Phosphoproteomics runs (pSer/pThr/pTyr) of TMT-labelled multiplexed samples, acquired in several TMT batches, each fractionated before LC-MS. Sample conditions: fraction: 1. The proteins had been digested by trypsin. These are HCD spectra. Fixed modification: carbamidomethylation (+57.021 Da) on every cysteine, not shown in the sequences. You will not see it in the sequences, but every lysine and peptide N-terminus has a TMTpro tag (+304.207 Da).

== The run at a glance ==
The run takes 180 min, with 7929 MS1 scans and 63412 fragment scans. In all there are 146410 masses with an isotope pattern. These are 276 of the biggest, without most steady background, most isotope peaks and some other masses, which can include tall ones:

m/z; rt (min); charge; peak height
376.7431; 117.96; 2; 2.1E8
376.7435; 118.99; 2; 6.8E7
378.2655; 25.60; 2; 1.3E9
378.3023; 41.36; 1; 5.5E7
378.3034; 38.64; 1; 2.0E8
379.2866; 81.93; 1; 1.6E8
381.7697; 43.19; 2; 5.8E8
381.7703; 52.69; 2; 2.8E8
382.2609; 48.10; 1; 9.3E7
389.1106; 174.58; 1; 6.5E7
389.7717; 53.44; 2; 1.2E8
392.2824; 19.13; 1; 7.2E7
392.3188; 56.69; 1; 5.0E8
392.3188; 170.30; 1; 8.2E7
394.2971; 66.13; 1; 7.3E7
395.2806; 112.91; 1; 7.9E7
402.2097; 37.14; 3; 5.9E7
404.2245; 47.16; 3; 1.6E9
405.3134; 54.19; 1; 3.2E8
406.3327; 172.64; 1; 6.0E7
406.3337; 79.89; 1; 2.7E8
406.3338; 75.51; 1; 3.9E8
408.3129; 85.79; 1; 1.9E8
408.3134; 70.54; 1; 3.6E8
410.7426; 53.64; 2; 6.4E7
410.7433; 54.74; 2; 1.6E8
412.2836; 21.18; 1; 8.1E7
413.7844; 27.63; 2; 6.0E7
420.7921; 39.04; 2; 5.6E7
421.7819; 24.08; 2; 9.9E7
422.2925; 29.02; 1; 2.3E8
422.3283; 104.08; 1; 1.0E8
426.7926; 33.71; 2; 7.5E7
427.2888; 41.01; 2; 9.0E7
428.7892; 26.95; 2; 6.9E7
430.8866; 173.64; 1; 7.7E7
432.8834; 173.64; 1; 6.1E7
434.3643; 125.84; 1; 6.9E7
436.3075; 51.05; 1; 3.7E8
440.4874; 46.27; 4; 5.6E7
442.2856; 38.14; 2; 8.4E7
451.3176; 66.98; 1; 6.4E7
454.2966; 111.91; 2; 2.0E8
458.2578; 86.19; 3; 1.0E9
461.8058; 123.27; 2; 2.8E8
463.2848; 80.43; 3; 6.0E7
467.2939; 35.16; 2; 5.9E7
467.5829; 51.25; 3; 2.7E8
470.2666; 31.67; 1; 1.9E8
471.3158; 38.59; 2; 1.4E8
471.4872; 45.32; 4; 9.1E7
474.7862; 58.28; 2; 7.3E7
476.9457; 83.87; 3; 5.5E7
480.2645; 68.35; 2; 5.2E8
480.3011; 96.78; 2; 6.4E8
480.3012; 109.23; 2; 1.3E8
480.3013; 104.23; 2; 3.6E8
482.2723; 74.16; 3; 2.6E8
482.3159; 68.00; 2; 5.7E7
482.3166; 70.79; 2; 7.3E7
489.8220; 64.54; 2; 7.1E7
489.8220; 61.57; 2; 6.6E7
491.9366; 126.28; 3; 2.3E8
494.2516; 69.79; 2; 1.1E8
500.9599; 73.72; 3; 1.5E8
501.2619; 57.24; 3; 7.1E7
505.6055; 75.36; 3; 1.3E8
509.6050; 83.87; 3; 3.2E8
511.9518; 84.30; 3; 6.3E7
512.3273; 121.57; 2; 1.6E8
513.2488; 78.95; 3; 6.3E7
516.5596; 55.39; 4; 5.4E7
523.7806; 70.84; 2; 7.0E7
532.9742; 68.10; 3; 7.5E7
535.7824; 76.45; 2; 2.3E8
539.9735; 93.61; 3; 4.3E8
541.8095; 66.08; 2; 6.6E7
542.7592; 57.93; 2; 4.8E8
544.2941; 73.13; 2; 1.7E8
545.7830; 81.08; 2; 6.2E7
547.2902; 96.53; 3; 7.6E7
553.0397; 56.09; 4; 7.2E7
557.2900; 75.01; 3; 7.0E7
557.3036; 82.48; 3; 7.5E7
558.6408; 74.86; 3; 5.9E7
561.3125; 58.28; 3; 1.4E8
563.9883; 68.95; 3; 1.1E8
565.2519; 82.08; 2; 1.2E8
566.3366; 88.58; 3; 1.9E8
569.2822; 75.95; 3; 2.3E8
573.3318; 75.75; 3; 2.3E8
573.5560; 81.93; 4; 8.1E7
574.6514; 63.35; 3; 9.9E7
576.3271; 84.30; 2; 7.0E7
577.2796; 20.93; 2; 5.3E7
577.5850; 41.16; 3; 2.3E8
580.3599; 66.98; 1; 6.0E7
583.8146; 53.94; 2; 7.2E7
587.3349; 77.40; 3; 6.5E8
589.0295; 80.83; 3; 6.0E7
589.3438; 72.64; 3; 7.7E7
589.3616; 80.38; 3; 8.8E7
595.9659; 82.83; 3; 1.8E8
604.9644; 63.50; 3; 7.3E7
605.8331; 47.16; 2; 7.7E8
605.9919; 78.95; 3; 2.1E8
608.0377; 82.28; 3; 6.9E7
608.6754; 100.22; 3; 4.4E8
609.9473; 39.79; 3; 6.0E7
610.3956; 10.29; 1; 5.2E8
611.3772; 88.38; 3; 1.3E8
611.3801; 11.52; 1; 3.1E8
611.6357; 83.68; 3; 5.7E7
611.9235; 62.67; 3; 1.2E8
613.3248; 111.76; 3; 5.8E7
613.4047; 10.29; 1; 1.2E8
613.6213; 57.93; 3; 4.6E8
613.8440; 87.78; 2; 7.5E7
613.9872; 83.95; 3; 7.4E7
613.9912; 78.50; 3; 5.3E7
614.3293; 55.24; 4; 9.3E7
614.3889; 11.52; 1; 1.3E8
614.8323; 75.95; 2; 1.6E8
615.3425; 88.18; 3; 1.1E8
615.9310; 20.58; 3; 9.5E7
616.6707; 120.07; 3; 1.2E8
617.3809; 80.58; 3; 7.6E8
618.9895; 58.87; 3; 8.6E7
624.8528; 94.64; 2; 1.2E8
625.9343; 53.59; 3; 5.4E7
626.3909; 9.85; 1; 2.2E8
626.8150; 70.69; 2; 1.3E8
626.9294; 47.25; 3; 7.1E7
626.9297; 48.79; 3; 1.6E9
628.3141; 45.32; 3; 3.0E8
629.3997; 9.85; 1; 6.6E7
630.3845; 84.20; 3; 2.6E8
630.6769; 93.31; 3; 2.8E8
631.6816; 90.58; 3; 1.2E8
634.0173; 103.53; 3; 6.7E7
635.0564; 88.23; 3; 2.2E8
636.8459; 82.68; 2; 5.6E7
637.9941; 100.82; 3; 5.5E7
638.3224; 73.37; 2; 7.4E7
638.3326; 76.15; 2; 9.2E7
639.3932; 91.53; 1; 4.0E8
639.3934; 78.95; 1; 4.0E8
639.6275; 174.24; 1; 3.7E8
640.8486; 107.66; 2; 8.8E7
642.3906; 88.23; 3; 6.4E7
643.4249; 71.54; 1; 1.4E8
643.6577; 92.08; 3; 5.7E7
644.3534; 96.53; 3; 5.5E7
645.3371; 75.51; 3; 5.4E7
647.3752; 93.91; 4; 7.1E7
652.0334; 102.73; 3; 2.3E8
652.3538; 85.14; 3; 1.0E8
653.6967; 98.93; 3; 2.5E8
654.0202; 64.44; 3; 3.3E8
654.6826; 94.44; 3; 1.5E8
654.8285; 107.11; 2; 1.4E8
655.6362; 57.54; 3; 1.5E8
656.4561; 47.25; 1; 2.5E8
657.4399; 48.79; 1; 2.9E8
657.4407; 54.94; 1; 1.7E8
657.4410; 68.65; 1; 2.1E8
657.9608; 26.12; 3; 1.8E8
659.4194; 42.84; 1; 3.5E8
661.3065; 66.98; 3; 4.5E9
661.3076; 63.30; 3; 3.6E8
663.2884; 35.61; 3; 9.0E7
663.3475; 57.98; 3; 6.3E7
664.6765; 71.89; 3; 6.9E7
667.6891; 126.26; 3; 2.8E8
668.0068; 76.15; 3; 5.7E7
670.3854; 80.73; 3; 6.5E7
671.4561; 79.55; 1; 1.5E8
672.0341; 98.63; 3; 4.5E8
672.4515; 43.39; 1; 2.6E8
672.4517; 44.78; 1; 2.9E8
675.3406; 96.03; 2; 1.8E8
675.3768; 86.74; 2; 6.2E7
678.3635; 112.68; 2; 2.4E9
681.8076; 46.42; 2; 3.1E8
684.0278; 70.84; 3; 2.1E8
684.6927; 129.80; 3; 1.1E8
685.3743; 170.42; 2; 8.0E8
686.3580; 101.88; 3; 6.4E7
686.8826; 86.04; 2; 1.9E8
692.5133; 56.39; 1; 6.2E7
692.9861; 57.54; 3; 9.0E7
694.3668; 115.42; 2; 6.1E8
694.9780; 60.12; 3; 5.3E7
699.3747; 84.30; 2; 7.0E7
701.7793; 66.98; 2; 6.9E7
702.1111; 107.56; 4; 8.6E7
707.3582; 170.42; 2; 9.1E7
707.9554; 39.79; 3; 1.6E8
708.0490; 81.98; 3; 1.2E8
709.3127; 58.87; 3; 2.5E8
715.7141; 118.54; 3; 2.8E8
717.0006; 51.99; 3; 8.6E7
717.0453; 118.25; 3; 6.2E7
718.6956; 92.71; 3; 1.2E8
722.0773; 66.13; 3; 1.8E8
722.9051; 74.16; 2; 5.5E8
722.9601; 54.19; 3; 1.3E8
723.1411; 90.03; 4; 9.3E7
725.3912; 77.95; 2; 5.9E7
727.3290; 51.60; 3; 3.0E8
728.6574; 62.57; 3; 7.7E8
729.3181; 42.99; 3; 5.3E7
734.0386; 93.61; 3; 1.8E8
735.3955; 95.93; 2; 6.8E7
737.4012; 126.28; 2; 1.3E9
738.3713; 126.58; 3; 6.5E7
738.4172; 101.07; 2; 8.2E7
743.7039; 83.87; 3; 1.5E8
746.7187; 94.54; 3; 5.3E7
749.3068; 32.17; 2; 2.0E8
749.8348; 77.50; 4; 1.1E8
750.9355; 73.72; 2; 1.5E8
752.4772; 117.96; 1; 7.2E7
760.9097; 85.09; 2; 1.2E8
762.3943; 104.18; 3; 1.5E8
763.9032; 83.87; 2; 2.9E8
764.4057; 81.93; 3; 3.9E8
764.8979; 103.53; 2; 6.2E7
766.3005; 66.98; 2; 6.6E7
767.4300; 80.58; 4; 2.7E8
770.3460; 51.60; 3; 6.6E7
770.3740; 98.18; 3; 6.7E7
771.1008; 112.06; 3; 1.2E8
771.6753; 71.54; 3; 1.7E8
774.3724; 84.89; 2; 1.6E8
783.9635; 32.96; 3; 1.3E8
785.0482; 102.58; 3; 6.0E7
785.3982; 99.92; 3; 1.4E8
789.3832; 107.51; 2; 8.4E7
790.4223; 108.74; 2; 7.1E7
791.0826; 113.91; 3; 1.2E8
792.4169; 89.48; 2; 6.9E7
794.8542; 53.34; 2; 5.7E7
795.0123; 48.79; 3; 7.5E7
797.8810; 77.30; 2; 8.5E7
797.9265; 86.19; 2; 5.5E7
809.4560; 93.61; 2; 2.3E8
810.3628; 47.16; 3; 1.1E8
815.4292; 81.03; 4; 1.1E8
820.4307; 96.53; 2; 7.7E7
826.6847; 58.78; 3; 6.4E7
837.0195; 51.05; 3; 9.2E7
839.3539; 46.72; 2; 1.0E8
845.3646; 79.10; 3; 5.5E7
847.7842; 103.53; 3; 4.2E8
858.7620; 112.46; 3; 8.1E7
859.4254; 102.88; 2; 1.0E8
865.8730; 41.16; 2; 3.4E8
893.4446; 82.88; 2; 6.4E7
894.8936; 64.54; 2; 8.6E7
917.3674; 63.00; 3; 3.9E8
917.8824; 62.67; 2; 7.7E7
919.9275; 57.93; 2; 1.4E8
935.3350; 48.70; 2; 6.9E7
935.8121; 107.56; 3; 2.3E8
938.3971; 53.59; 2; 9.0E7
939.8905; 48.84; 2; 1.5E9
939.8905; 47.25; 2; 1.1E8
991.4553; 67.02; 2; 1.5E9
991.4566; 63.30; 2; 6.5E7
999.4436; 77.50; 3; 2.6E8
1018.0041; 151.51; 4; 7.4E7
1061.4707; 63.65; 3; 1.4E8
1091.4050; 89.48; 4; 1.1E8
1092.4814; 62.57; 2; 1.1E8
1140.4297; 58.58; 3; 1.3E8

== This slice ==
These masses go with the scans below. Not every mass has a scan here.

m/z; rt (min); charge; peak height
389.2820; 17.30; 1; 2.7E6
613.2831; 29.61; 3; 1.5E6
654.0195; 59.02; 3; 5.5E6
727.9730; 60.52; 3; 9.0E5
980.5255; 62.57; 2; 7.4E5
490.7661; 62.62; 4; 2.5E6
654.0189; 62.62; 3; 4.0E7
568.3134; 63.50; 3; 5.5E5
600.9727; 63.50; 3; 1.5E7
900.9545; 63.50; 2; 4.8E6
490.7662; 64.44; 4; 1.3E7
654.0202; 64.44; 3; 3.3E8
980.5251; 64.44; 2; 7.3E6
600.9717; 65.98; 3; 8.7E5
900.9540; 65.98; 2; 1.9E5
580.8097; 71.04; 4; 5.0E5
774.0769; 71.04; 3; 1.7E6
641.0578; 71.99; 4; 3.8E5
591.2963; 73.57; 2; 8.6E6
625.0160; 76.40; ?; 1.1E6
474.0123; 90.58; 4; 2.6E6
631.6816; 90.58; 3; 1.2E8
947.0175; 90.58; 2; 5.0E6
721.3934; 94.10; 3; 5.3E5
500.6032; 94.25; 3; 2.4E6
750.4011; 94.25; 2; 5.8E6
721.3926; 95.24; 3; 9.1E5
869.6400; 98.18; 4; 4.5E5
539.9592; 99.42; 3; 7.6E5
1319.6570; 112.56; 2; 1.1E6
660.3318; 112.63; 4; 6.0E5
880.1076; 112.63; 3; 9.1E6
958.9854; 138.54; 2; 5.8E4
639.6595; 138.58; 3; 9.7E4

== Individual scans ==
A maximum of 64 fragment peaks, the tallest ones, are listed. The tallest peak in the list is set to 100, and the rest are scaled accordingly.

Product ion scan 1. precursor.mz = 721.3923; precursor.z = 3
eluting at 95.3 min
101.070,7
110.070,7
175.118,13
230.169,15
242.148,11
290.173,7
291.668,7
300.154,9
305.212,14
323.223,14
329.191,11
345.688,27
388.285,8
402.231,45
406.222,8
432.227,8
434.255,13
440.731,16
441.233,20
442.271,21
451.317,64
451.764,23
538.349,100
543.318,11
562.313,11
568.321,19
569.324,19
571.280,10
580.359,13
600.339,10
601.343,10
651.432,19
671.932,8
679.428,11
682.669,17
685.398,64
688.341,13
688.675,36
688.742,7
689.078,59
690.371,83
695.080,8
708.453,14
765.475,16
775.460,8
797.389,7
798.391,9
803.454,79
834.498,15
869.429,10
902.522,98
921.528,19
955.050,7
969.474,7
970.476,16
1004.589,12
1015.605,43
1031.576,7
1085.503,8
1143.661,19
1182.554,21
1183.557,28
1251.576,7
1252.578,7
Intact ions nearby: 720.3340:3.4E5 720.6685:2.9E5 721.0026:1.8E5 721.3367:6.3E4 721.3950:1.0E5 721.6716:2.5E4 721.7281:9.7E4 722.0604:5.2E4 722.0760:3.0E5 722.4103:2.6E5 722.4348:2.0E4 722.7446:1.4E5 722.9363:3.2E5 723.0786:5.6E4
Sequence: EQQIVIQSS[Phospho]GGLSK
Posterior probability: 85%
Close rivals: EQQIVIQS[Phospho]SGGLSK, 10%
Matched peaks (top candidate): 101.070 -> Imm-Q, 242.148 -> int(QI), 305.212 -> cleaved tag, 434.255 -> b1, 451.317 -> y1, 538.349 -> y2, 562.313 -> b2, 651.432 -> y3, 690.371 -> b3, 708.453 -> y4, 765.475 -> y5, 775.460 -> a4, 803.454 -> b4, 834.498 -> y6-H3PO4, 902.522 -> b5, 921.528 -> y7-H3PO4, 1015.605 -> b6, 1143.661 -> b7

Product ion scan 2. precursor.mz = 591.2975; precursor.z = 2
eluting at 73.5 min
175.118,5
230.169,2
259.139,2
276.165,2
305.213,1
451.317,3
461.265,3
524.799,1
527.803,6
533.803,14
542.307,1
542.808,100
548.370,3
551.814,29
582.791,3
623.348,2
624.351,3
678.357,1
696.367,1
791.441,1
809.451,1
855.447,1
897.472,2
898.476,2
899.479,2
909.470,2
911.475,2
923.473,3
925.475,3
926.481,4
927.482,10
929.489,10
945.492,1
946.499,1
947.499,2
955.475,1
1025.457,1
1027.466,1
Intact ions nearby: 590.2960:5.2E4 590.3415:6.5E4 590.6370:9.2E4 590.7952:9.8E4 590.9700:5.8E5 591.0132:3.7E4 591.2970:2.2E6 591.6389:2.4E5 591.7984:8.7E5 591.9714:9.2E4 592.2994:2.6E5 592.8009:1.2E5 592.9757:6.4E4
Sequence: S[Phospho]SFSITR
Posterior probability: 35%
Close rivals: SS[Phospho]FSITR, 25%
Matched peaks (top candidate): 175.118 -> y1, 259.139 -> y2-NH3, 276.165 -> y2, 305.213 -> cleaved tag, 461.265 -> b2-H3PO4, 542.307 -> prec-H3PO4(2+), 582.791 -> prec-NH3(2+), 623.348 -> y5

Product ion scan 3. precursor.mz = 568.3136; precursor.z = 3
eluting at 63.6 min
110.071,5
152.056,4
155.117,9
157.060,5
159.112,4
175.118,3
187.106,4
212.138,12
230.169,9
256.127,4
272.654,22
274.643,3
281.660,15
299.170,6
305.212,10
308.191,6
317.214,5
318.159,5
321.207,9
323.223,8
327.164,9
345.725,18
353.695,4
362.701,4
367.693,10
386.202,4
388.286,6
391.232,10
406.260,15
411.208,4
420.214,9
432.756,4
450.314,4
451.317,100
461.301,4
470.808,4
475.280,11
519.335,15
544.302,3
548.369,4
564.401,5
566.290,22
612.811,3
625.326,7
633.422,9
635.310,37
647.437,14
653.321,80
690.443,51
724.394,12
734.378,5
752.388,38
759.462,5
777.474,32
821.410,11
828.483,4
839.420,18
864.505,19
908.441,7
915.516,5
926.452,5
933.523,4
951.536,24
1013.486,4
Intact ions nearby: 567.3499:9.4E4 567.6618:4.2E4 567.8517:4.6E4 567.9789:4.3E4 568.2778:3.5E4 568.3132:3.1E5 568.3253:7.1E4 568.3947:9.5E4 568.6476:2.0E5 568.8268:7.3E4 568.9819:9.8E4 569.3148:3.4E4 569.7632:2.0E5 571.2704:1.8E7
Sequence: TCSVSSSGS[Dehydrated]IK
Posterior probability: 90%
Close rivals: none in contention
Matched peaks: 159.112 -> int(SV-CO), 187.106 -> int(SV), 305.212 -> cleaved tag, 317.214 -> y3(2+), 327.164 -> int(SGS[Dehydrated]I), 345.725 -> y4(2+), 406.260 -> b1, 432.756 -> y6(2+), 451.317 -> y1, 564.401 -> y2, 566.290 -> b2, 625.326 -> a3, 633.422 -> y3, 635.310 -> b3-H2O, 653.321 -> b3, 690.443 -> y4, 724.394 -> a4, 734.378 -> b4-H2O, 752.388 -> b4, 759.462 -> y5-H2O, 777.474 -> y5, 821.410 -> b5-H2O, 839.420 -> b5, 864.505 -> y6, 908.441 -> b6-H2O, 926.452 -> b6, 933.523 -> y7-H2O, 951.536 -> y7, 1013.486 -> b7

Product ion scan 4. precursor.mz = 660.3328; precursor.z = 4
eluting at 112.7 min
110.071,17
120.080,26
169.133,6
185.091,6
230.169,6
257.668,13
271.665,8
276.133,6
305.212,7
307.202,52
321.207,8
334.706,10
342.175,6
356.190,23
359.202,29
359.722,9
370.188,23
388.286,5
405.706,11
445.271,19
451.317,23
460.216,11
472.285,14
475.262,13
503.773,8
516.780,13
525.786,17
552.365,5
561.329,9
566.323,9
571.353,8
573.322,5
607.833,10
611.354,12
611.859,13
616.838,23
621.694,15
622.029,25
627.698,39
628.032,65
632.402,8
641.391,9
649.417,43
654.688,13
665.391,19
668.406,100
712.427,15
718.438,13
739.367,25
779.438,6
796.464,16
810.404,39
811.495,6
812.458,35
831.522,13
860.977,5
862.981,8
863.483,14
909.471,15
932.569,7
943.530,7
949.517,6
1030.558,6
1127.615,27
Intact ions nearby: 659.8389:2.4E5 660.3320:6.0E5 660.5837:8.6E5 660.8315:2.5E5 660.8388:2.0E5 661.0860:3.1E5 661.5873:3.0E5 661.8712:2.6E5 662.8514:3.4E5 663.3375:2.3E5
Sequence: AS[Phospho]PVAVGSSGAGADPSFQPVLPSR
Posterior probability: 98%
Close rivals: none in contention
Matched peaks: 120.080 -> Imm-F, 305.212 -> cleaved tag, 334.706 -> y6(2+), 342.175 -> y3-NH3, 359.202 -> y3, 445.271 -> b2-H3PO4, 460.216 -> int(PSFQ), 472.285 -> y4, 571.353 -> y5, 641.391 -> b4-H3PO4, 668.406 -> y6, 712.427 -> b5-H3PO4, 739.367 -> b4, 779.438 -> y7-NH3, 796.464 -> y7, 810.404 -> b5, 811.495 -> b6-H3PO4, 909.471 -> b6, 943.530 -> y8, 1030.558 -> y9, 1127.615 -> y10

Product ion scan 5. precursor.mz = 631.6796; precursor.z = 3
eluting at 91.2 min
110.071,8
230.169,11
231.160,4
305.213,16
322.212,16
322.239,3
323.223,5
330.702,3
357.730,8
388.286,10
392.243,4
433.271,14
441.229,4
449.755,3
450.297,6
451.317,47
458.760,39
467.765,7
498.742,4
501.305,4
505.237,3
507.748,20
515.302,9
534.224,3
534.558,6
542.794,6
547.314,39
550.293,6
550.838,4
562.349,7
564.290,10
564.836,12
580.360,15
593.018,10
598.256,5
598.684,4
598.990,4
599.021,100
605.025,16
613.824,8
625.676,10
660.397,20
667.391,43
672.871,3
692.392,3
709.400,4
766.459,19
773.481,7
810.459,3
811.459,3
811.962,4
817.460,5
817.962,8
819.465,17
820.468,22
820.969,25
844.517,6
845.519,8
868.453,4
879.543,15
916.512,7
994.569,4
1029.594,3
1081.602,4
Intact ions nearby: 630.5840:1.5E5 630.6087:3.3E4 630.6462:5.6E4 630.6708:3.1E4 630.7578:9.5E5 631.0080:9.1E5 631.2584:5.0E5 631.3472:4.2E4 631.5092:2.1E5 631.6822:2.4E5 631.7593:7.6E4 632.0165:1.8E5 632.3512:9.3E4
Sequence: RLS[Phospho]ASDIVSEK
Posterior probability: 98%
Close rivals: none in contention
Matched peaks: 231.160 -> b1(2+), 305.213 -> cleaved tag, 322.212 -> b3-H3PO4(2+), 357.730 -> b4-H3PO4(2+), 441.229 -> b5-H2O(2+), 451.317 -> y1, 458.760 -> b6-H3PO4(2+), 498.742 -> b6-H2O(2+), 507.748 -> b6(2+), 515.302 -> b7-H3PO4(2+), 562.349 -> y2-H2O, 564.290 -> b7(2+), 564.836 -> b8-H3PO4(2+), 580.360 -> y2, 599.021 -> prec-H3PO4(3+), 613.824 -> b8(2+), 625.676 -> prec-H2O(3+), 667.391 -> y3, 672.871 -> b10-H3PO4(2+), 766.459 -> y4, 879.543 -> y5, 916.512 -> b6-H3PO4, 994.569 -> y6, 1029.594 -> b7-H3PO4, 1081.602 -> y7

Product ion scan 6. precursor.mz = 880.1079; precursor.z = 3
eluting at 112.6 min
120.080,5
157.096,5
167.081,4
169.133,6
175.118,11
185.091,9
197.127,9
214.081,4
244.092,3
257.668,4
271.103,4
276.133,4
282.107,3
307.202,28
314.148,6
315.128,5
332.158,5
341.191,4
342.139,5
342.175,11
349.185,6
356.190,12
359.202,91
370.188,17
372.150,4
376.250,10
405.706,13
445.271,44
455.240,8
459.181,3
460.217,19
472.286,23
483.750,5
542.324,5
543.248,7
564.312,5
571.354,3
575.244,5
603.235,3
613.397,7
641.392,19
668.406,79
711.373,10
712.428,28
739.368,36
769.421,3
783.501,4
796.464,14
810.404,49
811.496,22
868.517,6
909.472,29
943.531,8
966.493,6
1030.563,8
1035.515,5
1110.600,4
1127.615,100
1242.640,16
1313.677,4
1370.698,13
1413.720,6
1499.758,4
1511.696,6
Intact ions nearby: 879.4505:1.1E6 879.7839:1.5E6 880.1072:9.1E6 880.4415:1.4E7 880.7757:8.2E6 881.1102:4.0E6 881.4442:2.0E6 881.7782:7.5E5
Same neutral mass as scan 4, in a different charge state and at about the same time. Shared peaks include that scan's y3, y4, y5, y6, y7, y8, y9 and y10.
Sequence: AS[Phospho]PVAVGSSGAGADPSFQPVLPSR
Posterior probability: 99%
Close rivals: none in contention
Matched peaks: 120.080 -> Imm-F, 157.096 -> int(VG), 167.081 -> int(PS-H2O), 169.133 -> int(PV-CO), 175.118 -> y1, 185.091 -> int(PS), 197.127 -> int(PV), 244.092 -> int(GAD), 276.133 -> int(FQ), 314.148 -> int(PSF-H2O), 315.128 -> int(AGAD), 332.158 -> int(PSF), 341.191 -> y3-H2O, 342.175 -> y3-NH3, 359.202 -> y3, 376.250 -> b1, 445.271 -> b2-H3PO4, 460.217 -> int(PSFQ), 472.286 -> y4, 542.324 -> b3-H3PO4, 543.248 -> b2, 564.312 -> y10(2+), 571.354 -> y5, 641.392 -> b4-H3PO4, 668.406 -> y6, 711.373 -> a4, 712.428 -> b5-H3PO4, 739.368 -> b4, 796.464 -> y7, 810.404 -> b5, 811.496 -> b6-H3PO4, 868.517 -> b7-H3PO4, 909.472 -> b6, 943.531 -> y8, 966.493 -> b7, 1030.563 -> y9, 1035.515 -> b8-H2O, 1127.615 -> y10, 1242.640 -> y11, 1313.677 -> y12, 1370.698 -> y13, 1413.720 -> b14-H3PO4, 1511.696 -> b14

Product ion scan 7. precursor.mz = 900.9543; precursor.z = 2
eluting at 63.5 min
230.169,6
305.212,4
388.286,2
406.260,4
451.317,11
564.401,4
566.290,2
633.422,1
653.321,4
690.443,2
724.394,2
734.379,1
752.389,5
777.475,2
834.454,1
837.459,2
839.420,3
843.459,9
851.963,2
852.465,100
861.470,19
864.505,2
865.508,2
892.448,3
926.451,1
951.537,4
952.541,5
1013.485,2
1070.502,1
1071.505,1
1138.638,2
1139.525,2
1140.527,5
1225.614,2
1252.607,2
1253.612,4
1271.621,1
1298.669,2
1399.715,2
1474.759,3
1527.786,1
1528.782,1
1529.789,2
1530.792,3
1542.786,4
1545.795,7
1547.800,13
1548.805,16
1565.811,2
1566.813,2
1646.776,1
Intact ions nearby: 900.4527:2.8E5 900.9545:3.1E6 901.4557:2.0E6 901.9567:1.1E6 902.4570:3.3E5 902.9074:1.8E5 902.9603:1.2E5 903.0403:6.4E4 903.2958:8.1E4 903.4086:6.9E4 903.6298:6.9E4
Against scan 3, this peptide measures about 97.98 Da heavier. Shared peaks include scan 3's b2, b3, b4, b5, b6, b7, y1 and y2.
Sequence: TCSVSSSGS[Phospho]IK
Posterior probability: 99%
Close rivals: none in contention
Matched peaks: 305.212 -> cleaved tag, 406.260 -> b1, 451.317 -> y1, 564.401 -> y2, 566.290 -> b2, 633.422 -> y3-H3PO4, 653.321 -> b3, 690.443 -> y4-H3PO4, 724.394 -> a4, 734.379 -> b4-H2O, 752.389 -> b4, 777.475 -> y5-H3PO4, 839.420 -> b5, 851.963 -> prec-H3PO4(2+), 864.505 -> y6-H3PO4, 926.451 -> b6, 951.537 -> y7-H3PO4, 1013.485 -> b7, 1070.502 -> b8, 1071.505 -> b8 iso1, 1139.525 -> b9-H3PO4, 1252.607 -> b10-H3PO4

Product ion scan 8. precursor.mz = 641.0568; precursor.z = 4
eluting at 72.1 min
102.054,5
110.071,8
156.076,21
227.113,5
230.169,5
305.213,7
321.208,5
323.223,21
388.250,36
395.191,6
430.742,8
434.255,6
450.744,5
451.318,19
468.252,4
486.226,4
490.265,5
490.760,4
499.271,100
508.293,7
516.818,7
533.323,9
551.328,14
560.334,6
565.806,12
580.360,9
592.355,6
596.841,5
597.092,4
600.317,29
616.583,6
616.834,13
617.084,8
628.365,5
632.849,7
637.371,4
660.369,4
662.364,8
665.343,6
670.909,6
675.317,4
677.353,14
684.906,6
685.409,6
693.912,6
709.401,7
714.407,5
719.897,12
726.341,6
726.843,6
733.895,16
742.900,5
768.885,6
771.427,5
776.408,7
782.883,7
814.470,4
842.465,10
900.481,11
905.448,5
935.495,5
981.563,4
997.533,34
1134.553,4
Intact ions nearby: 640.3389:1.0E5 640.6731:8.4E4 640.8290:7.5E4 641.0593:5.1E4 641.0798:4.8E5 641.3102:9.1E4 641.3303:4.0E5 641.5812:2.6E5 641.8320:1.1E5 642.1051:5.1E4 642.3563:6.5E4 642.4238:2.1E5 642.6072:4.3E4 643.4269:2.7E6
Sequence: EVENEQTPVS[Phospho]EPEEEK
Posterior probability: 80%
Close rivals: EVENEQT[Phospho]PVSEPEEEK, 10%
Matched peaks (top candidate): 102.054 -> Imm-E, 305.213 -> cleaved tag, 434.255 -> b1, 451.318 -> y1, 468.252 -> y5(2+), 533.323 -> b2, 580.360 -> y2, 662.364 -> b3, 665.343 -> y9-H3PO4(2+), 709.401 -> y3, 776.408 -> b4, 905.448 -> b5, 935.495 -> y5, 1134.553 -> b7

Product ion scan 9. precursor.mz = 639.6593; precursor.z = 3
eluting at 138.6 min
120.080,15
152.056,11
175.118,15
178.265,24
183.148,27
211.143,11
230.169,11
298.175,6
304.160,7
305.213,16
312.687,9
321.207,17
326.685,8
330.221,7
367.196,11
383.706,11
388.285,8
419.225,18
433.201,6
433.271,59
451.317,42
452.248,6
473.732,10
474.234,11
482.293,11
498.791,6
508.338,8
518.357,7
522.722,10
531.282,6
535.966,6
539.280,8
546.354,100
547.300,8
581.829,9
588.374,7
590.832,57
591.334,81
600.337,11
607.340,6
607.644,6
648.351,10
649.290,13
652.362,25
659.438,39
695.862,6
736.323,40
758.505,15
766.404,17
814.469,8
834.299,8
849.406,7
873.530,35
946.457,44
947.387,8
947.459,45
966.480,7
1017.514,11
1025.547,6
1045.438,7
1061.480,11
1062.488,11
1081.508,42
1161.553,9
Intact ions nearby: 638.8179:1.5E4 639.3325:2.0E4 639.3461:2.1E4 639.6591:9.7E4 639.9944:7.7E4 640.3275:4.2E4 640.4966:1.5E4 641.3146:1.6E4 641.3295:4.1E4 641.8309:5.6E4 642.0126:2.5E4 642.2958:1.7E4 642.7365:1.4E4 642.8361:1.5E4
Sequence: QIIVDPLSFS[Phospho]EER
Posterior probability: 95%
Close rivals: none in contention
Matched peaks: 120.080 -> Imm-F, 175.118 -> y1, 298.175 -> int(PLS), 304.160 -> y2, 305.213 -> cleaved tag, 433.201 -> y3, 433.271 -> b1, 473.732 -> y8-H3PO4(2+), 474.234 -> y8-H3PO4(2+) iso1, 518.357 -> a2, 522.722 -> y8(2+), 546.354 -> b2, 649.290 -> y5-H3PO4, 659.438 -> b3, 736.323 -> y6-H3PO4, 758.505 -> b4, 834.299 -> y6, 849.406 -> y7-H3PO4, 873.530 -> b5, 946.457 -> y8-H3PO4, 947.387 -> y7, 947.459 -> y8-H3PO4 iso1, 1061.480 -> y9-H3PO4, 1062.488 -> y9-H3PO4 iso1

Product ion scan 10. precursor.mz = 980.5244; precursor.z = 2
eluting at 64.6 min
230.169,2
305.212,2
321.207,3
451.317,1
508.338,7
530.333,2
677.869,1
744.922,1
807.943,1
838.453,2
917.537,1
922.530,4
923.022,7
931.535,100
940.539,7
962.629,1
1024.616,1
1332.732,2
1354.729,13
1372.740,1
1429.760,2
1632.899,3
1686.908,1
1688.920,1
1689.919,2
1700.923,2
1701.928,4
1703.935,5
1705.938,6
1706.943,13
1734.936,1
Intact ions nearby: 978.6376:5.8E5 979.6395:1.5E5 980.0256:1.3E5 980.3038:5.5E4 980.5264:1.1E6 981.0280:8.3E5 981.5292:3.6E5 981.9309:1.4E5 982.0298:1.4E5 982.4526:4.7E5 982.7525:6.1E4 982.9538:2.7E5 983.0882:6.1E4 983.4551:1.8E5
Sequence: S[Phospho]RPLNAVSQDGK
Posterior probability: 99%
Close rivals: none in contention
Matched peaks: 305.212 -> cleaved tag, 451.317 -> y1, 508.338 -> y2, 530.333 -> b2-H3PO4, 677.869 -> b10-H3PO4(2+), 744.922 -> y11(2+), 838.453 -> b4, 931.535 -> prec-H3PO4(2+), 1024.616 -> b7-H3PO4, 1332.732 -> y10, 1354.729 -> b10-H3PO4

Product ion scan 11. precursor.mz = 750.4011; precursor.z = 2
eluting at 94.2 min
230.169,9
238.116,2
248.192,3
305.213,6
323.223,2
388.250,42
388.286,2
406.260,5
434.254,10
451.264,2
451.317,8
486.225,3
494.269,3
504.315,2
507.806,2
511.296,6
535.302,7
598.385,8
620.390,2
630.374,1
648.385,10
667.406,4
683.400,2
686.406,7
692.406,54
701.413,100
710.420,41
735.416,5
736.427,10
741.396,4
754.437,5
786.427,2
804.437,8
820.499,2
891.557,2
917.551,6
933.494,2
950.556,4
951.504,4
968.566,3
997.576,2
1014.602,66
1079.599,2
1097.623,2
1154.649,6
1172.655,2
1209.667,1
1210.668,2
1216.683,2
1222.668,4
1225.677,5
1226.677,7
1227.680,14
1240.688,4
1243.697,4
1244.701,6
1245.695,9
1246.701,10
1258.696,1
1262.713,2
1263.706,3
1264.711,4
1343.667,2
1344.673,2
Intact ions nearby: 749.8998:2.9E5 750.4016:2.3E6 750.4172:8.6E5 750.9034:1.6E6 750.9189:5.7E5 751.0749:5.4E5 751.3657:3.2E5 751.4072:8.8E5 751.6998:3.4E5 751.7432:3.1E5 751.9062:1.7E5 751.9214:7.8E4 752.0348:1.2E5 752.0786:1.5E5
Sequence: ETLSS[Phospho]FK
Posterior probability: 98%
Close rivals: none in contention
Matched peaks: 305.213 -> cleaved tag, 406.260 -> a1, 434.254 -> b1, 451.317 -> y1, 535.302 -> b2, 598.385 -> y2, 620.390 -> a3, 630.374 -> b3-H2O, 648.385 -> b3, 667.406 -> y3-H3PO4, 701.413 -> prec-H3PO4(2+), 735.416 -> b4, 741.396 -> prec-H2O(2+), 754.437 -> y4-H3PO4, 804.437 -> b5-H3PO4, 951.504 -> b6-H3PO4, 968.566 -> y6-H3PO4

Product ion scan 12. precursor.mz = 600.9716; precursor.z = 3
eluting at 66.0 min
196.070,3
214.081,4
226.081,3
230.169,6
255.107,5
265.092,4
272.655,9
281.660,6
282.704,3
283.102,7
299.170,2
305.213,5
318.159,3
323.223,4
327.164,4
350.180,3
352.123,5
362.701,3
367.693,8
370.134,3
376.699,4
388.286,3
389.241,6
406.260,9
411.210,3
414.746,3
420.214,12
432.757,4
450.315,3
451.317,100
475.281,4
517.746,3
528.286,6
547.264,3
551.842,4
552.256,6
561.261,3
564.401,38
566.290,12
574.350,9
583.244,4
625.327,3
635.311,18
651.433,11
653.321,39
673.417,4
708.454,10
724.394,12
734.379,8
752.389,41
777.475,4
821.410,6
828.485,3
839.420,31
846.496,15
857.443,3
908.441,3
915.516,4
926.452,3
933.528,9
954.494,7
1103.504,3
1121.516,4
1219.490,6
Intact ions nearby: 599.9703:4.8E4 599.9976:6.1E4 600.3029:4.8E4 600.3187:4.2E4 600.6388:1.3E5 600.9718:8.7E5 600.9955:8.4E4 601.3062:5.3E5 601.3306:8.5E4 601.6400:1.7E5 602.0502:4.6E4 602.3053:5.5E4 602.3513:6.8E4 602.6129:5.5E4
Same neutral mass as scan 7, in a different charge state, but 3 min later. A modification may sit on another residue here, which would move the fragments between the two sites. The peaks in common include that scan's b1, b2, b3, b4, b5, b6, y1 and y2.
Sequence: TCSVSSS[Phospho]GSIK
Posterior probability: 99%
Close rivals: none in contention
Matched peaks: 282.704 -> y2(2+), 305.213 -> cleaved tag, 389.241 -> y5-H3PO4(2+), 406.260 -> b1, 432.757 -> y6-H3PO4(2+), 451.317 -> y1, 564.401 -> y2, 566.290 -> b2, 625.327 -> a3, 635.311 -> b3-H2O, 651.433 -> y3, 653.321 -> b3, 708.454 -> y4, 724.394 -> a4, 734.379 -> b4-H2O, 752.389 -> b4, 777.475 -> y5-H3PO4, 821.410 -> b5-H2O, 839.420 -> b5, 857.443 -> y5-H2O, 908.441 -> b6-H2O, 926.452 -> b6, 1219.490 -> b9-H2O

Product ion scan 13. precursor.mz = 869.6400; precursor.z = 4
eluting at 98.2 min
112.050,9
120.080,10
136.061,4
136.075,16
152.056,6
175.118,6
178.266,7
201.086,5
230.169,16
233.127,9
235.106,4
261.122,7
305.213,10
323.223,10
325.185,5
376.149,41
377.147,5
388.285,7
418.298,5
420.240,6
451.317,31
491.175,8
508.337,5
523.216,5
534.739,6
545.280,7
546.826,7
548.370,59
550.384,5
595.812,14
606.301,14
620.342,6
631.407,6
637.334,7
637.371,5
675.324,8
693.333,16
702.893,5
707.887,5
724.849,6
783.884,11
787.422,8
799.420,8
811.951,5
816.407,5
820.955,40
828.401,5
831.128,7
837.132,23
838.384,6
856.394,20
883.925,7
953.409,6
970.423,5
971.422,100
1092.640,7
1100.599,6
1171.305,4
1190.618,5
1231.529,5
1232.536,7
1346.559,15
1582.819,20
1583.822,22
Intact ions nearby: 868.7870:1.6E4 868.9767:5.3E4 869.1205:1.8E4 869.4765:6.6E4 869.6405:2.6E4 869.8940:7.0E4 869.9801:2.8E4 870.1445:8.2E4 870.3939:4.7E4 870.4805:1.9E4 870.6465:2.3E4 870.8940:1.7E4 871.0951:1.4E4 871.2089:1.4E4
Sequence: DGESYDPYDFSEAETQM[Oxidation]PQVHT[Phospho]PK
Posterior probability: 98%
Close rivals: none in contention
Matched peaks: 120.080 -> Imm-F, 136.075 -> Imm-Y, 201.086 -> int(EA), 233.127 -> int(PY-CO), 235.106 -> int(FS), 261.122 -> int(PY), 305.213 -> cleaved tag, 325.185 -> int(PQV), 376.149 -> int(YDP), 377.147 -> int(TQM[Oxidation]), 420.240 -> b1, 451.317 -> y1, 491.175 -> int(DPYD), 523.216 -> int(PYDF), 546.826 -> y7-H3PO4(2+), 548.370 -> y2, 595.812 -> y7(2+), 606.301 -> b3, 620.342 -> y8-H3PO4(2+), 631.407 -> y3-H3PO4, 675.324 -> b4-H2O, 693.333 -> b4, 724.849 -> y9-NH3(2+), 783.884 -> y10(2+), 799.420 -> y11-H3PO4(2+), 828.401 -> a5, 838.384 -> b5-H2O, 856.394 -> b5, 883.925 -> y12(2+), 953.409 -> b6-H2O, 971.422 -> b6, 1092.640 -> y7-H3PO4, 1190.618 -> y7, 1231.529 -> b8, 1232.536 -> b8 iso1, 1346.559 -> b9

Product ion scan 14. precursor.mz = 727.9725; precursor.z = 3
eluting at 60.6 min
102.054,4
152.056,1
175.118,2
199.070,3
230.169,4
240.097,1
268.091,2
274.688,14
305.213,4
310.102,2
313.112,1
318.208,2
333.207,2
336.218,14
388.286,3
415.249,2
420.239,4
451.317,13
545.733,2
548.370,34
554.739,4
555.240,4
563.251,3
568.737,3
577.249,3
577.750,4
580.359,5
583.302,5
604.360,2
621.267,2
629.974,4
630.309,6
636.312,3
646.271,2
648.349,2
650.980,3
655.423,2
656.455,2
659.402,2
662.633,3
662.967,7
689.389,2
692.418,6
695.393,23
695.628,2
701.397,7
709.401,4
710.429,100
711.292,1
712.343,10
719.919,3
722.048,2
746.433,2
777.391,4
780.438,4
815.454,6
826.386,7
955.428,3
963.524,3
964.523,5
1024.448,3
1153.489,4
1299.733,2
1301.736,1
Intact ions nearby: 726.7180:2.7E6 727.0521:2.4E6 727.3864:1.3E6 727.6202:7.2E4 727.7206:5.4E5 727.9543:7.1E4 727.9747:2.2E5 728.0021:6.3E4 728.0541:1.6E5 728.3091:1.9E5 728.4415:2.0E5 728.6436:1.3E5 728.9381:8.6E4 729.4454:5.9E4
Sequence: DYENES[Phospho]ESS[Phospho]EPK
Posterior probability: 65%
Close rivals: DYENES[Phospho]ES[Phospho]SEPK, 25%
Matched peaks (top candidate): 102.054 -> Imm-E, 274.688 -> y2(2+), 305.213 -> cleaved tag, 420.239 -> b1, 451.317 -> y1, 548.370 -> y2, 583.302 -> b2, 659.402 -> y3-H2O, 712.343 -> b3, 746.433 -> y4-H3PO4, 826.386 -> b4, 955.428 -> b5, 1024.448 -> b6-H3PO4, 1153.489 -> b7-H3PO4

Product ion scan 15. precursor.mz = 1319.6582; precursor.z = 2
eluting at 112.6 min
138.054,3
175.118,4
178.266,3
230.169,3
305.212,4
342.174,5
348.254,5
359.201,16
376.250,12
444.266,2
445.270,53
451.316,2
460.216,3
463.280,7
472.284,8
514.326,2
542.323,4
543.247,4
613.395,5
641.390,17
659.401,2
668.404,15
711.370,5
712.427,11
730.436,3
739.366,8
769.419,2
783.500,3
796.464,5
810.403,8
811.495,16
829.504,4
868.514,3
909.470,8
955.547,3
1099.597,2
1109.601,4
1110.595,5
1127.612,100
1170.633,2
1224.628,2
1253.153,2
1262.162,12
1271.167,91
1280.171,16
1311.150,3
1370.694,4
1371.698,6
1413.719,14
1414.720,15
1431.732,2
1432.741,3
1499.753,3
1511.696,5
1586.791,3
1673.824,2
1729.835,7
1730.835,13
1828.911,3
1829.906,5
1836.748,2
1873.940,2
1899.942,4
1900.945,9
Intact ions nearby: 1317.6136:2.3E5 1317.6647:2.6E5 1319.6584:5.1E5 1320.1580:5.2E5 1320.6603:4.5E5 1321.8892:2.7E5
Same neutral mass as scan 6, at another charge and at about the same time. The peaks in common include scan 6's b14, y1, y3, y4, y6, y7, y10 and y13.
Sequence: AS[Phospho]PVAVGSSGAGADPSFQPVLPSR
Posterior probability: 99%
Close rivals: none in contention
Matched peaks: 175.118 -> y1, 305.212 -> cleaved tag, 342.174 -> y3-NH3, 348.254 -> a1, 359.201 -> y3, 376.250 -> b1, 445.270 -> b2-H3PO4, 460.216 -> int(PSFQ), 472.284 -> y4, 542.323 -> b3-H3PO4, 543.247 -> b2, 641.390 -> b4-H3PO4, 668.404 -> y6, 711.370 -> a4, 712.427 -> b5-H3PO4, 739.366 -> b4, 796.464 -> y7, 810.403 -> b5, 811.495 -> b6-H3PO4, 868.514 -> b7-H3PO4, 909.470 -> b6, 955.547 -> b8-H3PO4, 1099.597 -> b10-H3PO4, 1109.601 -> y10-H2O, 1110.595 -> y10-NH3, 1127.612 -> y10, 1170.633 -> b11-H3PO4, 1224.628 -> y11-H2O, 1311.150 -> prec-NH3(2+), 1370.694 -> y13, 1371.698 -> y13 iso1, 1413.719 -> b14-H3PO4, 1414.720 -> b14-H3PO4 iso1, 1511.696 -> b14, 1729.835 -> y18, 1730.835 -> y18 iso1, 1828.911 -> y19, 1829.906 -> y19 iso1, 1899.942 -> y20

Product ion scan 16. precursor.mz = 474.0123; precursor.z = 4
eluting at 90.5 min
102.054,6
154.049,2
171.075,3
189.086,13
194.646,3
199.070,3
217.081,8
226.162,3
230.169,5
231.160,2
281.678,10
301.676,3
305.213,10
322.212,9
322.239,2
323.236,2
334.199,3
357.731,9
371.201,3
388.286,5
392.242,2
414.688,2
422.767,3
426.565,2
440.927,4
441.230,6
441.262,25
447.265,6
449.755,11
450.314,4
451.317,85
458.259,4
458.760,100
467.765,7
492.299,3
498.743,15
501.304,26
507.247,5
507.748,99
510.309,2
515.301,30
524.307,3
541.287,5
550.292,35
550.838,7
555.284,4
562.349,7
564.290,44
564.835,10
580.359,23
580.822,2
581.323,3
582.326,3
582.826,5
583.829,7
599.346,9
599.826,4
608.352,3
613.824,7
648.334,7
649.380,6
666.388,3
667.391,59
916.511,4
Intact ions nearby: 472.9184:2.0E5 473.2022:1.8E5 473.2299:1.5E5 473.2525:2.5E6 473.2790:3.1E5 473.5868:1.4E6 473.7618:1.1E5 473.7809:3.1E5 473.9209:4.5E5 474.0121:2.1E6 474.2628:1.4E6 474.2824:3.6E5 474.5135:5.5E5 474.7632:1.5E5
The same neutral mass as scan 5, in a different charge state. The peaks in common include that scan's b1(2+), b6(2+), b7(2+), b8(2+), y1, y2 and y3.
Sequence: RLS[Phospho]ASDIVSEK
Posterior probability: 98%
Close rivals: none in contention
Matched peaks: 102.054 -> Imm-E, 189.086 -> int(SE-CO), 199.070 -> int(SE-H2O), 217.081 -> int(SE), 226.162 -> y1(2+), 231.160 -> b1(2+), 281.678 -> y2-H2O(2+), 305.213 -> cleaved tag, 322.212 -> b3-H3PO4(2+), 334.199 -> y3(2+), 357.731 -> b4-H3PO4(2+), 371.201 -> b3(2+), 441.230 -> b5-H2O(2+), 451.317 -> y1, 458.760 -> b6-H3PO4(2+), 498.743 -> b6-H2O(2+), 507.748 -> b6(2+), 515.301 -> b7-H3PO4(2+), 555.284 -> b7-H2O(2+), 562.349 -> y2-H2O, 564.290 -> b7(2+), 564.835 -> b8-H3PO4(2+), 580.359 -> y2, 608.352 -> b9-H3PO4(2+), 613.824 -> b8(2+), 648.334 -> b9-H2O(2+), 649.380 -> y3-H2O, 667.391 -> y3, 916.511 -> b6-H3PO4

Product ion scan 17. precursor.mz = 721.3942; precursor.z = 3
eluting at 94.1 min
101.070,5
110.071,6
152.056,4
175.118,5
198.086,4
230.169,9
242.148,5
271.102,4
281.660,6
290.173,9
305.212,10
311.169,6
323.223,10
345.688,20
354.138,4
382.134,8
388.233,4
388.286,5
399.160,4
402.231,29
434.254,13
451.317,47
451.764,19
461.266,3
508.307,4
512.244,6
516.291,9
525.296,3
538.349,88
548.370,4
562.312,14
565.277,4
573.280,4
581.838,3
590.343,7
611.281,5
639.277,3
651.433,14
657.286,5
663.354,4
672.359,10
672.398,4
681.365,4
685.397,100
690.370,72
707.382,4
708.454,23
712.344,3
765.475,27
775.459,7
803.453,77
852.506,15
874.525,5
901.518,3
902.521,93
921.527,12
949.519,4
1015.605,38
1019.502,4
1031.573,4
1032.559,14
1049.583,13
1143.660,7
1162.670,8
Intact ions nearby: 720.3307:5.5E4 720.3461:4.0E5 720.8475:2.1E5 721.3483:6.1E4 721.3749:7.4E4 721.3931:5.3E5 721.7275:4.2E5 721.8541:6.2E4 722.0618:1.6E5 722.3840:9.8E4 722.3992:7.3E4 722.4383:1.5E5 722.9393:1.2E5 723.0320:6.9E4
The same precursor as scan 1. A modification may sit on another residue here, which would move the fragments between the two sites. The peaks in common include that scan's b5, b6, b7, y1, y2, y3, y4 and y5.
Sequence: EQQIVIQS[Phospho]SGGLSK
Posterior probability: 95%
Close rivals: none in contention
Matched peaks: 101.070 -> Imm-Q, 242.148 -> int(QI), 305.212 -> cleaved tag, 434.254 -> b1, 451.317 -> y1, 461.266 -> y7-H3PO4(2+), 525.296 -> y8-H3PO4(2+), 538.349 -> y2, 562.312 -> b2, 565.277 -> y8-H2O(2+), 581.838 -> y9-H3PO4(2+), 651.433 -> y3, 672.359 -> b3-H2O, 690.370 -> b3, 708.454 -> y4, 765.475 -> y5, 775.459 -> a4, 803.453 -> b4, 852.506 -> y6, 874.525 -> a5, 902.521 -> b5, 921.527 -> y7-H3PO4, 1015.605 -> b6, 1019.502 -> y7, 1049.583 -> y8-H3PO4, 1143.660 -> b7, 1162.670 -> y9-H3PO4

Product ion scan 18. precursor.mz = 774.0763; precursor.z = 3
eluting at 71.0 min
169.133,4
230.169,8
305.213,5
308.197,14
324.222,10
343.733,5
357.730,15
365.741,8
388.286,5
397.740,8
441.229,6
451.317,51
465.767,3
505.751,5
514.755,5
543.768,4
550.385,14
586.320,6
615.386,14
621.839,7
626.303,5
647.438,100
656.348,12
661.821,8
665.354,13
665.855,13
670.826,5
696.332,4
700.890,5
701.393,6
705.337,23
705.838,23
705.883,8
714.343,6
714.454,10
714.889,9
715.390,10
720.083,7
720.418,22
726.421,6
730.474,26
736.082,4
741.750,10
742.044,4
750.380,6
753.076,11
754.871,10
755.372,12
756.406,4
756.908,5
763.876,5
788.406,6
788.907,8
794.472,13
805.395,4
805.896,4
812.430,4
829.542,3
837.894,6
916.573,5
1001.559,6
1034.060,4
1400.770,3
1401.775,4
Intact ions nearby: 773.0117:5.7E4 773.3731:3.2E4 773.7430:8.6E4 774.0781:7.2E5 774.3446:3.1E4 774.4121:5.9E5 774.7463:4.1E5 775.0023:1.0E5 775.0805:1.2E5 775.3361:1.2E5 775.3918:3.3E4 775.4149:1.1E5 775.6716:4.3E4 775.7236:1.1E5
Sequence: RAT[Phospho]VSEGPSASVM[Oxidation]PVK
Posterior probability: 98%
Close rivals: none in contention
Matched peaks: 305.213 -> cleaved tag, 308.197 -> b3-H3PO4(2+), 324.222 -> y3(2+), 357.730 -> b4-H3PO4(2+), 365.741 -> y4-CH4SO(2+), 397.740 -> y4(2+), 441.229 -> b5-H2O(2+), 451.317 -> y1, 465.767 -> b6-H3PO4(2+), 505.751 -> b6-H2O(2+), 514.755 -> b6(2+), 550.385 -> y2, 586.320 -> b9-H3PO4(2+), 615.386 -> b3-H3PO4, 621.839 -> b10-H3PO4(2+), 626.303 -> b9-H2O(2+), 647.438 -> y3, 661.821 -> b10-H2O(2+), 665.354 -> b11-H3PO4(2+), 665.855 -> b11-H3PO4(2+) iso1, 670.826 -> b10(2+), 696.332 -> b3-NH3, 705.337 -> b11-H2O(2+), 705.838 -> b11-H2O(2+) iso1, 714.343 -> b11(2+), 714.454 -> b4-H3PO4, 714.889 -> b12-H3PO4(2+), 715.390 -> b12-H3PO4(2+) iso1, 730.474 -> y4-CH4SO, 754.871 -> b12-H2O(2+), 755.372 -> b12-H2O(2+) iso1, 763.876 -> b12(2+), 788.406 -> b13-H3PO4(2+), 788.907 -> b13-H3PO4(2+) iso1, 794.472 -> y4, 812.430 -> b4, 829.542 -> y5-CH4SO, 916.573 -> y6-CH4SO

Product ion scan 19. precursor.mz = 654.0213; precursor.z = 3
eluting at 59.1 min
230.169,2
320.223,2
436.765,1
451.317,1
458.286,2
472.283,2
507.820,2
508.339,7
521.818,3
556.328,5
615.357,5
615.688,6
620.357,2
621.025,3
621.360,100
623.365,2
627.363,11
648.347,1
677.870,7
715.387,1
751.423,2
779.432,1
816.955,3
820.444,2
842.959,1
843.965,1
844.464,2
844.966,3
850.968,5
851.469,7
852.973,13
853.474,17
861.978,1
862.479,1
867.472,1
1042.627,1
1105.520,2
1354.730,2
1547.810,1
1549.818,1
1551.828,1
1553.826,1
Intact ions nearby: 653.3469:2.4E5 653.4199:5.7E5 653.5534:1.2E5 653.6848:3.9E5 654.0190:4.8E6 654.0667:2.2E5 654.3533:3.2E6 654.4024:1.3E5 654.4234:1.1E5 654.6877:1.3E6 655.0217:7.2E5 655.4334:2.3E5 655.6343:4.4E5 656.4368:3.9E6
Sequence: SRPLNAVS[Phospho]QDGK
Posterior probability: 99%
Close rivals: none in contention
Matched peaks: 436.765 -> b5(2+), 451.317 -> y1, 472.283 -> b6(2+), 508.339 -> y2, 521.818 -> b7(2+), 556.328 -> b8-H3PO4(2+), 620.357 -> b9-H3PO4(2+), 621.360 -> prec-H3PO4(3+), 623.365 -> y3, 648.347 -> prec-NH3(3+), 677.870 -> b10-H3PO4(2+), 751.423 -> y4, 820.444 -> y5-H3PO4, 1042.627 -> b7, 1354.730 -> b10-H3PO4

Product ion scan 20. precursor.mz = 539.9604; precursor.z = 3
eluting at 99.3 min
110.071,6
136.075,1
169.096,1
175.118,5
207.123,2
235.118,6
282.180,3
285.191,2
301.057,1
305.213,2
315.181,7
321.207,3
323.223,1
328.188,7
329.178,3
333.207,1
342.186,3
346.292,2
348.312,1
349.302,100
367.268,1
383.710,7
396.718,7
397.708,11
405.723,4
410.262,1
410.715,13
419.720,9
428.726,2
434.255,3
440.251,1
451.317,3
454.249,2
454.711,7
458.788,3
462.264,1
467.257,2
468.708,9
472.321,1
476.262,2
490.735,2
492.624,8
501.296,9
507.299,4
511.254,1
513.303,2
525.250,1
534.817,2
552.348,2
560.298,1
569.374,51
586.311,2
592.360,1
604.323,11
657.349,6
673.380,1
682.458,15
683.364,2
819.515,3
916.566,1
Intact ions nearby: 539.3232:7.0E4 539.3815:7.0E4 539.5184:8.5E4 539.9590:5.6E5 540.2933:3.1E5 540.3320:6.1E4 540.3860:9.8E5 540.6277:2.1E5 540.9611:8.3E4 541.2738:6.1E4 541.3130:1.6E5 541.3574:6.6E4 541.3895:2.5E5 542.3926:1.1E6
Sequence: ETS[Phospho]PHLPALIR
Posterior probability: 85%
Close rivals: ET[Phospho]SPHLPALIR, 10%
Matched peaks (top candidate): 110.071 -> Imm-H, 175.118 -> y1, 282.180 -> int(LPA), 285.191 -> y5(2+), 305.213 -> cleaved tag, 410.262 -> y7(2+), 419.720 -> b5-H3PO4(2+), 434.255 -> b1, 458.788 -> y8(2+), 468.708 -> b5(2+), 472.321 -> y4, 476.262 -> b6-H3PO4(2+), 507.299 -> prec-H3PO4(3+), 525.250 -> b6(2+), 552.348 -> y5-NH3, 569.374 -> y5, 604.323 -> b3-H3PO4, 682.458 -> y6, 819.515 -> y7, 916.566 -> y8

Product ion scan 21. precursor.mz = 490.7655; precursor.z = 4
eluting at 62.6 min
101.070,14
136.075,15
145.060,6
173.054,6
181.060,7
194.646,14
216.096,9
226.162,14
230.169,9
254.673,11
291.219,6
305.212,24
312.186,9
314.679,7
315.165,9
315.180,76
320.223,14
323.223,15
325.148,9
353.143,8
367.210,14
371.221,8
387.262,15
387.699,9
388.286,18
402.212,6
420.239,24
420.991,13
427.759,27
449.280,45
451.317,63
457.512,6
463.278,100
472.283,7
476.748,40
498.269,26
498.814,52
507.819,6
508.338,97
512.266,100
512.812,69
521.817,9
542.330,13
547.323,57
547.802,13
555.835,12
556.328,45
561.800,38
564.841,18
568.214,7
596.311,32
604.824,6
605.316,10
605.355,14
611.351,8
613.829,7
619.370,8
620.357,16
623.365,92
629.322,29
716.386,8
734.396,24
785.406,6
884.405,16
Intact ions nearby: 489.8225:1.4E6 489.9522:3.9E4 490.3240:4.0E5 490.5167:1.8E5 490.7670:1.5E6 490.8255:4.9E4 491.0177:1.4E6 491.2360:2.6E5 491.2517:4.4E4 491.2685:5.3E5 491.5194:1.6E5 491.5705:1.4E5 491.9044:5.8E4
The same neutral mass as scan 19, at another charge, but 4 min later. A modification may sit on another residue here, which would move the fragments between the two sites. The peaks in common include scan 19's y1, y2 and y3.
Sequence: S[Phospho]RPLNAVSQDGK
Posterior probability: 95%
Close rivals: none in contention
Matched peaks: 101.070 -> Imm-Q, 145.060 -> int(DG-CO), 173.054 -> int(DG), 216.096 -> int(SQ), 226.162 -> y1(2+), 254.673 -> y2(2+), 305.212 -> cleaved tag, 312.186 -> y3(2+), 315.165 -> int(VSQ), 367.210 -> y4-H2O(2+), 427.759 -> b5-H3PO4(2+), 451.317 -> y1, 463.278 -> b6-H3PO4(2+), 476.748 -> b5(2+), 508.338 -> y2, 512.266 -> b6(2+), 512.812 -> b7-H3PO4(2+), 556.328 -> b8-H3PO4(2+), 561.800 -> b7(2+), 596.311 -> b8-H2O(2+), 605.316 -> b8(2+), 605.355 -> y3-H2O, 620.357 -> b9-H3PO4(2+), 623.365 -> y3, 734.396 -> y4-NH3

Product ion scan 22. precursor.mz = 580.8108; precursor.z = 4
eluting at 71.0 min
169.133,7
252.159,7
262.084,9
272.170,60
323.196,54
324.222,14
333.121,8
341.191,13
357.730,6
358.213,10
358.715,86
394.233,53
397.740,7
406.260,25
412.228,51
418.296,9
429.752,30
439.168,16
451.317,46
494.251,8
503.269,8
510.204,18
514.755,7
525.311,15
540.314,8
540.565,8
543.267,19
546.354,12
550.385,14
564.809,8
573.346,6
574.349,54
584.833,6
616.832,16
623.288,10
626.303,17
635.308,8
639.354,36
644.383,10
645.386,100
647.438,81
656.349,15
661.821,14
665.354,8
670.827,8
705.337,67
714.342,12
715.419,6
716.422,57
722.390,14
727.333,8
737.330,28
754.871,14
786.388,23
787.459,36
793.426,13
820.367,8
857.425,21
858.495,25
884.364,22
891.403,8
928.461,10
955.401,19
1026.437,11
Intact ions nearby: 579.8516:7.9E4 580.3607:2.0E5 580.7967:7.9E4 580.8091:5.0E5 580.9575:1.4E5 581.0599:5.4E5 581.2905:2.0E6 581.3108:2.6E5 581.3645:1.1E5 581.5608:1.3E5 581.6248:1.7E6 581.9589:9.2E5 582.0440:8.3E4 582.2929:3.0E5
The same neutral mass as scan 18, at another charge and at about the same time. Recurring here: that scan's b6(2+), b10(2+), b11(2+), y1, y2, y3, y3(2+) and y4(2+).
Sequence: RAT[Phospho]VSEGPSASVM[Oxidation]PVK
Posterior probability: 60%
Close rivals: RATVS[Phospho]EGPSASVM[Oxidation]PVK, 30%
Matched peaks (top candidate): 324.222 -> y3(2+), 357.730 -> b4-H3PO4(2+), 397.740 -> y4(2+), 451.317 -> y1, 514.755 -> b6(2+), 543.267 -> b7(2+), 550.385 -> y2, 564.809 -> prec-CH4SO(4+), 626.303 -> b9-H2O(2+), 635.308 -> b9(2+), 647.438 -> y3, 661.821 -> b10-H2O(2+), 665.354 -> b11-H3PO4(2+), 670.827 -> b10(2+), 705.337 -> b11-H2O(2+), 714.342 -> b11(2+), 754.871 -> b12-H2O(2+)

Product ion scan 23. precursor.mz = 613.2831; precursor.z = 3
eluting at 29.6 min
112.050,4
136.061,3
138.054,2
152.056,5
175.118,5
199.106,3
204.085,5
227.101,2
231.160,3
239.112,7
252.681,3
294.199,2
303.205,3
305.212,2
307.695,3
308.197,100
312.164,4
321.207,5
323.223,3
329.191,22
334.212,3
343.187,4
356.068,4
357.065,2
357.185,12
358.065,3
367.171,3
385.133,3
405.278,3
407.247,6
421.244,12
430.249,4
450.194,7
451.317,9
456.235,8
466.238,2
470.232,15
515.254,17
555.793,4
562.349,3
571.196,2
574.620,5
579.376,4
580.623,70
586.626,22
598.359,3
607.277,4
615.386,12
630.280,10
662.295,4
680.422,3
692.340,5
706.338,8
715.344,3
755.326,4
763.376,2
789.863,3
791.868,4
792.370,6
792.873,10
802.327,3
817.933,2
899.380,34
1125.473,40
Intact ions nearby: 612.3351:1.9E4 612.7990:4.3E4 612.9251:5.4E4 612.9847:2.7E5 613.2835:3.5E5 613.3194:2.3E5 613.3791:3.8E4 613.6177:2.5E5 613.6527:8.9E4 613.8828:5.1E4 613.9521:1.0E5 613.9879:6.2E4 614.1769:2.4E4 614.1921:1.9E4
Sequence: RAT[Phospho]PEPGDDGEPGR
Posterior probability: 99%
Close rivals: none in contention
Matched peaks: 175.118 -> y1, 199.106 -> int(PE-CO), 227.101 -> int(PE), 231.160 -> b1(2+), 305.212 -> cleaved tag, 308.197 -> b3-H3PO4(2+), 312.164 -> y3-NH3, 329.191 -> y3, 357.185 -> b3(2+), 385.133 -> int(PGDD), 421.244 -> b5-H3PO4(2+), 450.194 -> y9(2+), 470.232 -> b5(2+), 515.254 -> y5, 555.793 -> b8-H3PO4(2+), 571.196 -> int(PGDDGE), 580.623 -> prec-H3PO4(3+), 607.277 -> prec-H2O(3+), 615.386 -> b3-H3PO4, 630.280 -> y6, 662.295 -> b9(2+), 706.338 -> b11-H3PO4(2+), 755.326 -> b11(2+), 802.327 -> y8, 899.380 -> y9, 1125.473 -> y11

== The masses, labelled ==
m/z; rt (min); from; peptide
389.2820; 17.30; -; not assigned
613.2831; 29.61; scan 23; RAT[Phospho]PEPGDDGEPGR
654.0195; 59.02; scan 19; SRPLNAVS[Phospho]QDGK
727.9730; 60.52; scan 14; DYENES[Phospho]ESS[Phospho]EPK (site uncertain)
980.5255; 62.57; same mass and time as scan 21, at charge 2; S[Phospho]RPLNAVSQDGK
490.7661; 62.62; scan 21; S[Phospho]RPLNAVSQDGK
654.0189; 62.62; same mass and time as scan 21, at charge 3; S[Phospho]RPLNAVSQDGK
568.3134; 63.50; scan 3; TCSVSSSGS[Dehydrated]IK
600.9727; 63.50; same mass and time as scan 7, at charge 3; TCSVSSSGS[Phospho]IK
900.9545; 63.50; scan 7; TCSVSSSGS[Phospho]IK
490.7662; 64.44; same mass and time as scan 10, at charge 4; S[Phospho]RPLNAVSQDGK
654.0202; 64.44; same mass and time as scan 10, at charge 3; S[Phospho]RPLNAVSQDGK
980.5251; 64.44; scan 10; S[Phospho]RPLNAVSQDGK
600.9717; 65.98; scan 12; TCSVSSS[Phospho]GSIK
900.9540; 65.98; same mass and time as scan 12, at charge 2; TCSVSSS[Phospho]GSIK
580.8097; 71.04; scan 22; RAT[Phospho]VSEGPSASVM[Oxidation]PVK (site uncertain)
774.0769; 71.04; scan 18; RAT[Phospho]VSEGPSASVM[Oxidation]PVK
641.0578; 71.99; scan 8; EVENEQTPVS[Phospho]EPEEEK (site uncertain)
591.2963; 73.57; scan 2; S[Phospho]SFSITR (only a guess)
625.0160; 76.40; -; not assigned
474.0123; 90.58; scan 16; RLS[Phospho]ASDIVSEK
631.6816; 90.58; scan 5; RLS[Phospho]ASDIVSEK
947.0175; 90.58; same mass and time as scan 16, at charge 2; RLS[Phospho]ASDIVSEK
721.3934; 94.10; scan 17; EQQIVIQS[Phospho]SGGLSK
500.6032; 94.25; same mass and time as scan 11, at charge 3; ETLSS[Phospho]FK
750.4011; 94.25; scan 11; ETLSS[Phospho]FK
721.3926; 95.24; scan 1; EQQIVIQSS[Phospho]GGLSK (site uncertain)
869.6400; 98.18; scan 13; DGESYDPYDFSEAETQM[Oxidation]PQVHT[Phospho]PK
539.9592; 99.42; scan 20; ETS[Phospho]PHLPALIR (site uncertain)
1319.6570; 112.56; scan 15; AS[Phospho]PVAVGSSGAGADPSFQPVLPSR
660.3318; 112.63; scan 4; AS[Phospho]PVAVGSSGAGADPSFQPVLPSR
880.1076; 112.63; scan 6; AS[Phospho]PVAVGSSGAGADPSFQPVLPSR
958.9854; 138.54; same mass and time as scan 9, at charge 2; QIIVDPLSFS[Phospho]EER
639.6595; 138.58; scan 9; QIIVDPLSFS[Phospho]EER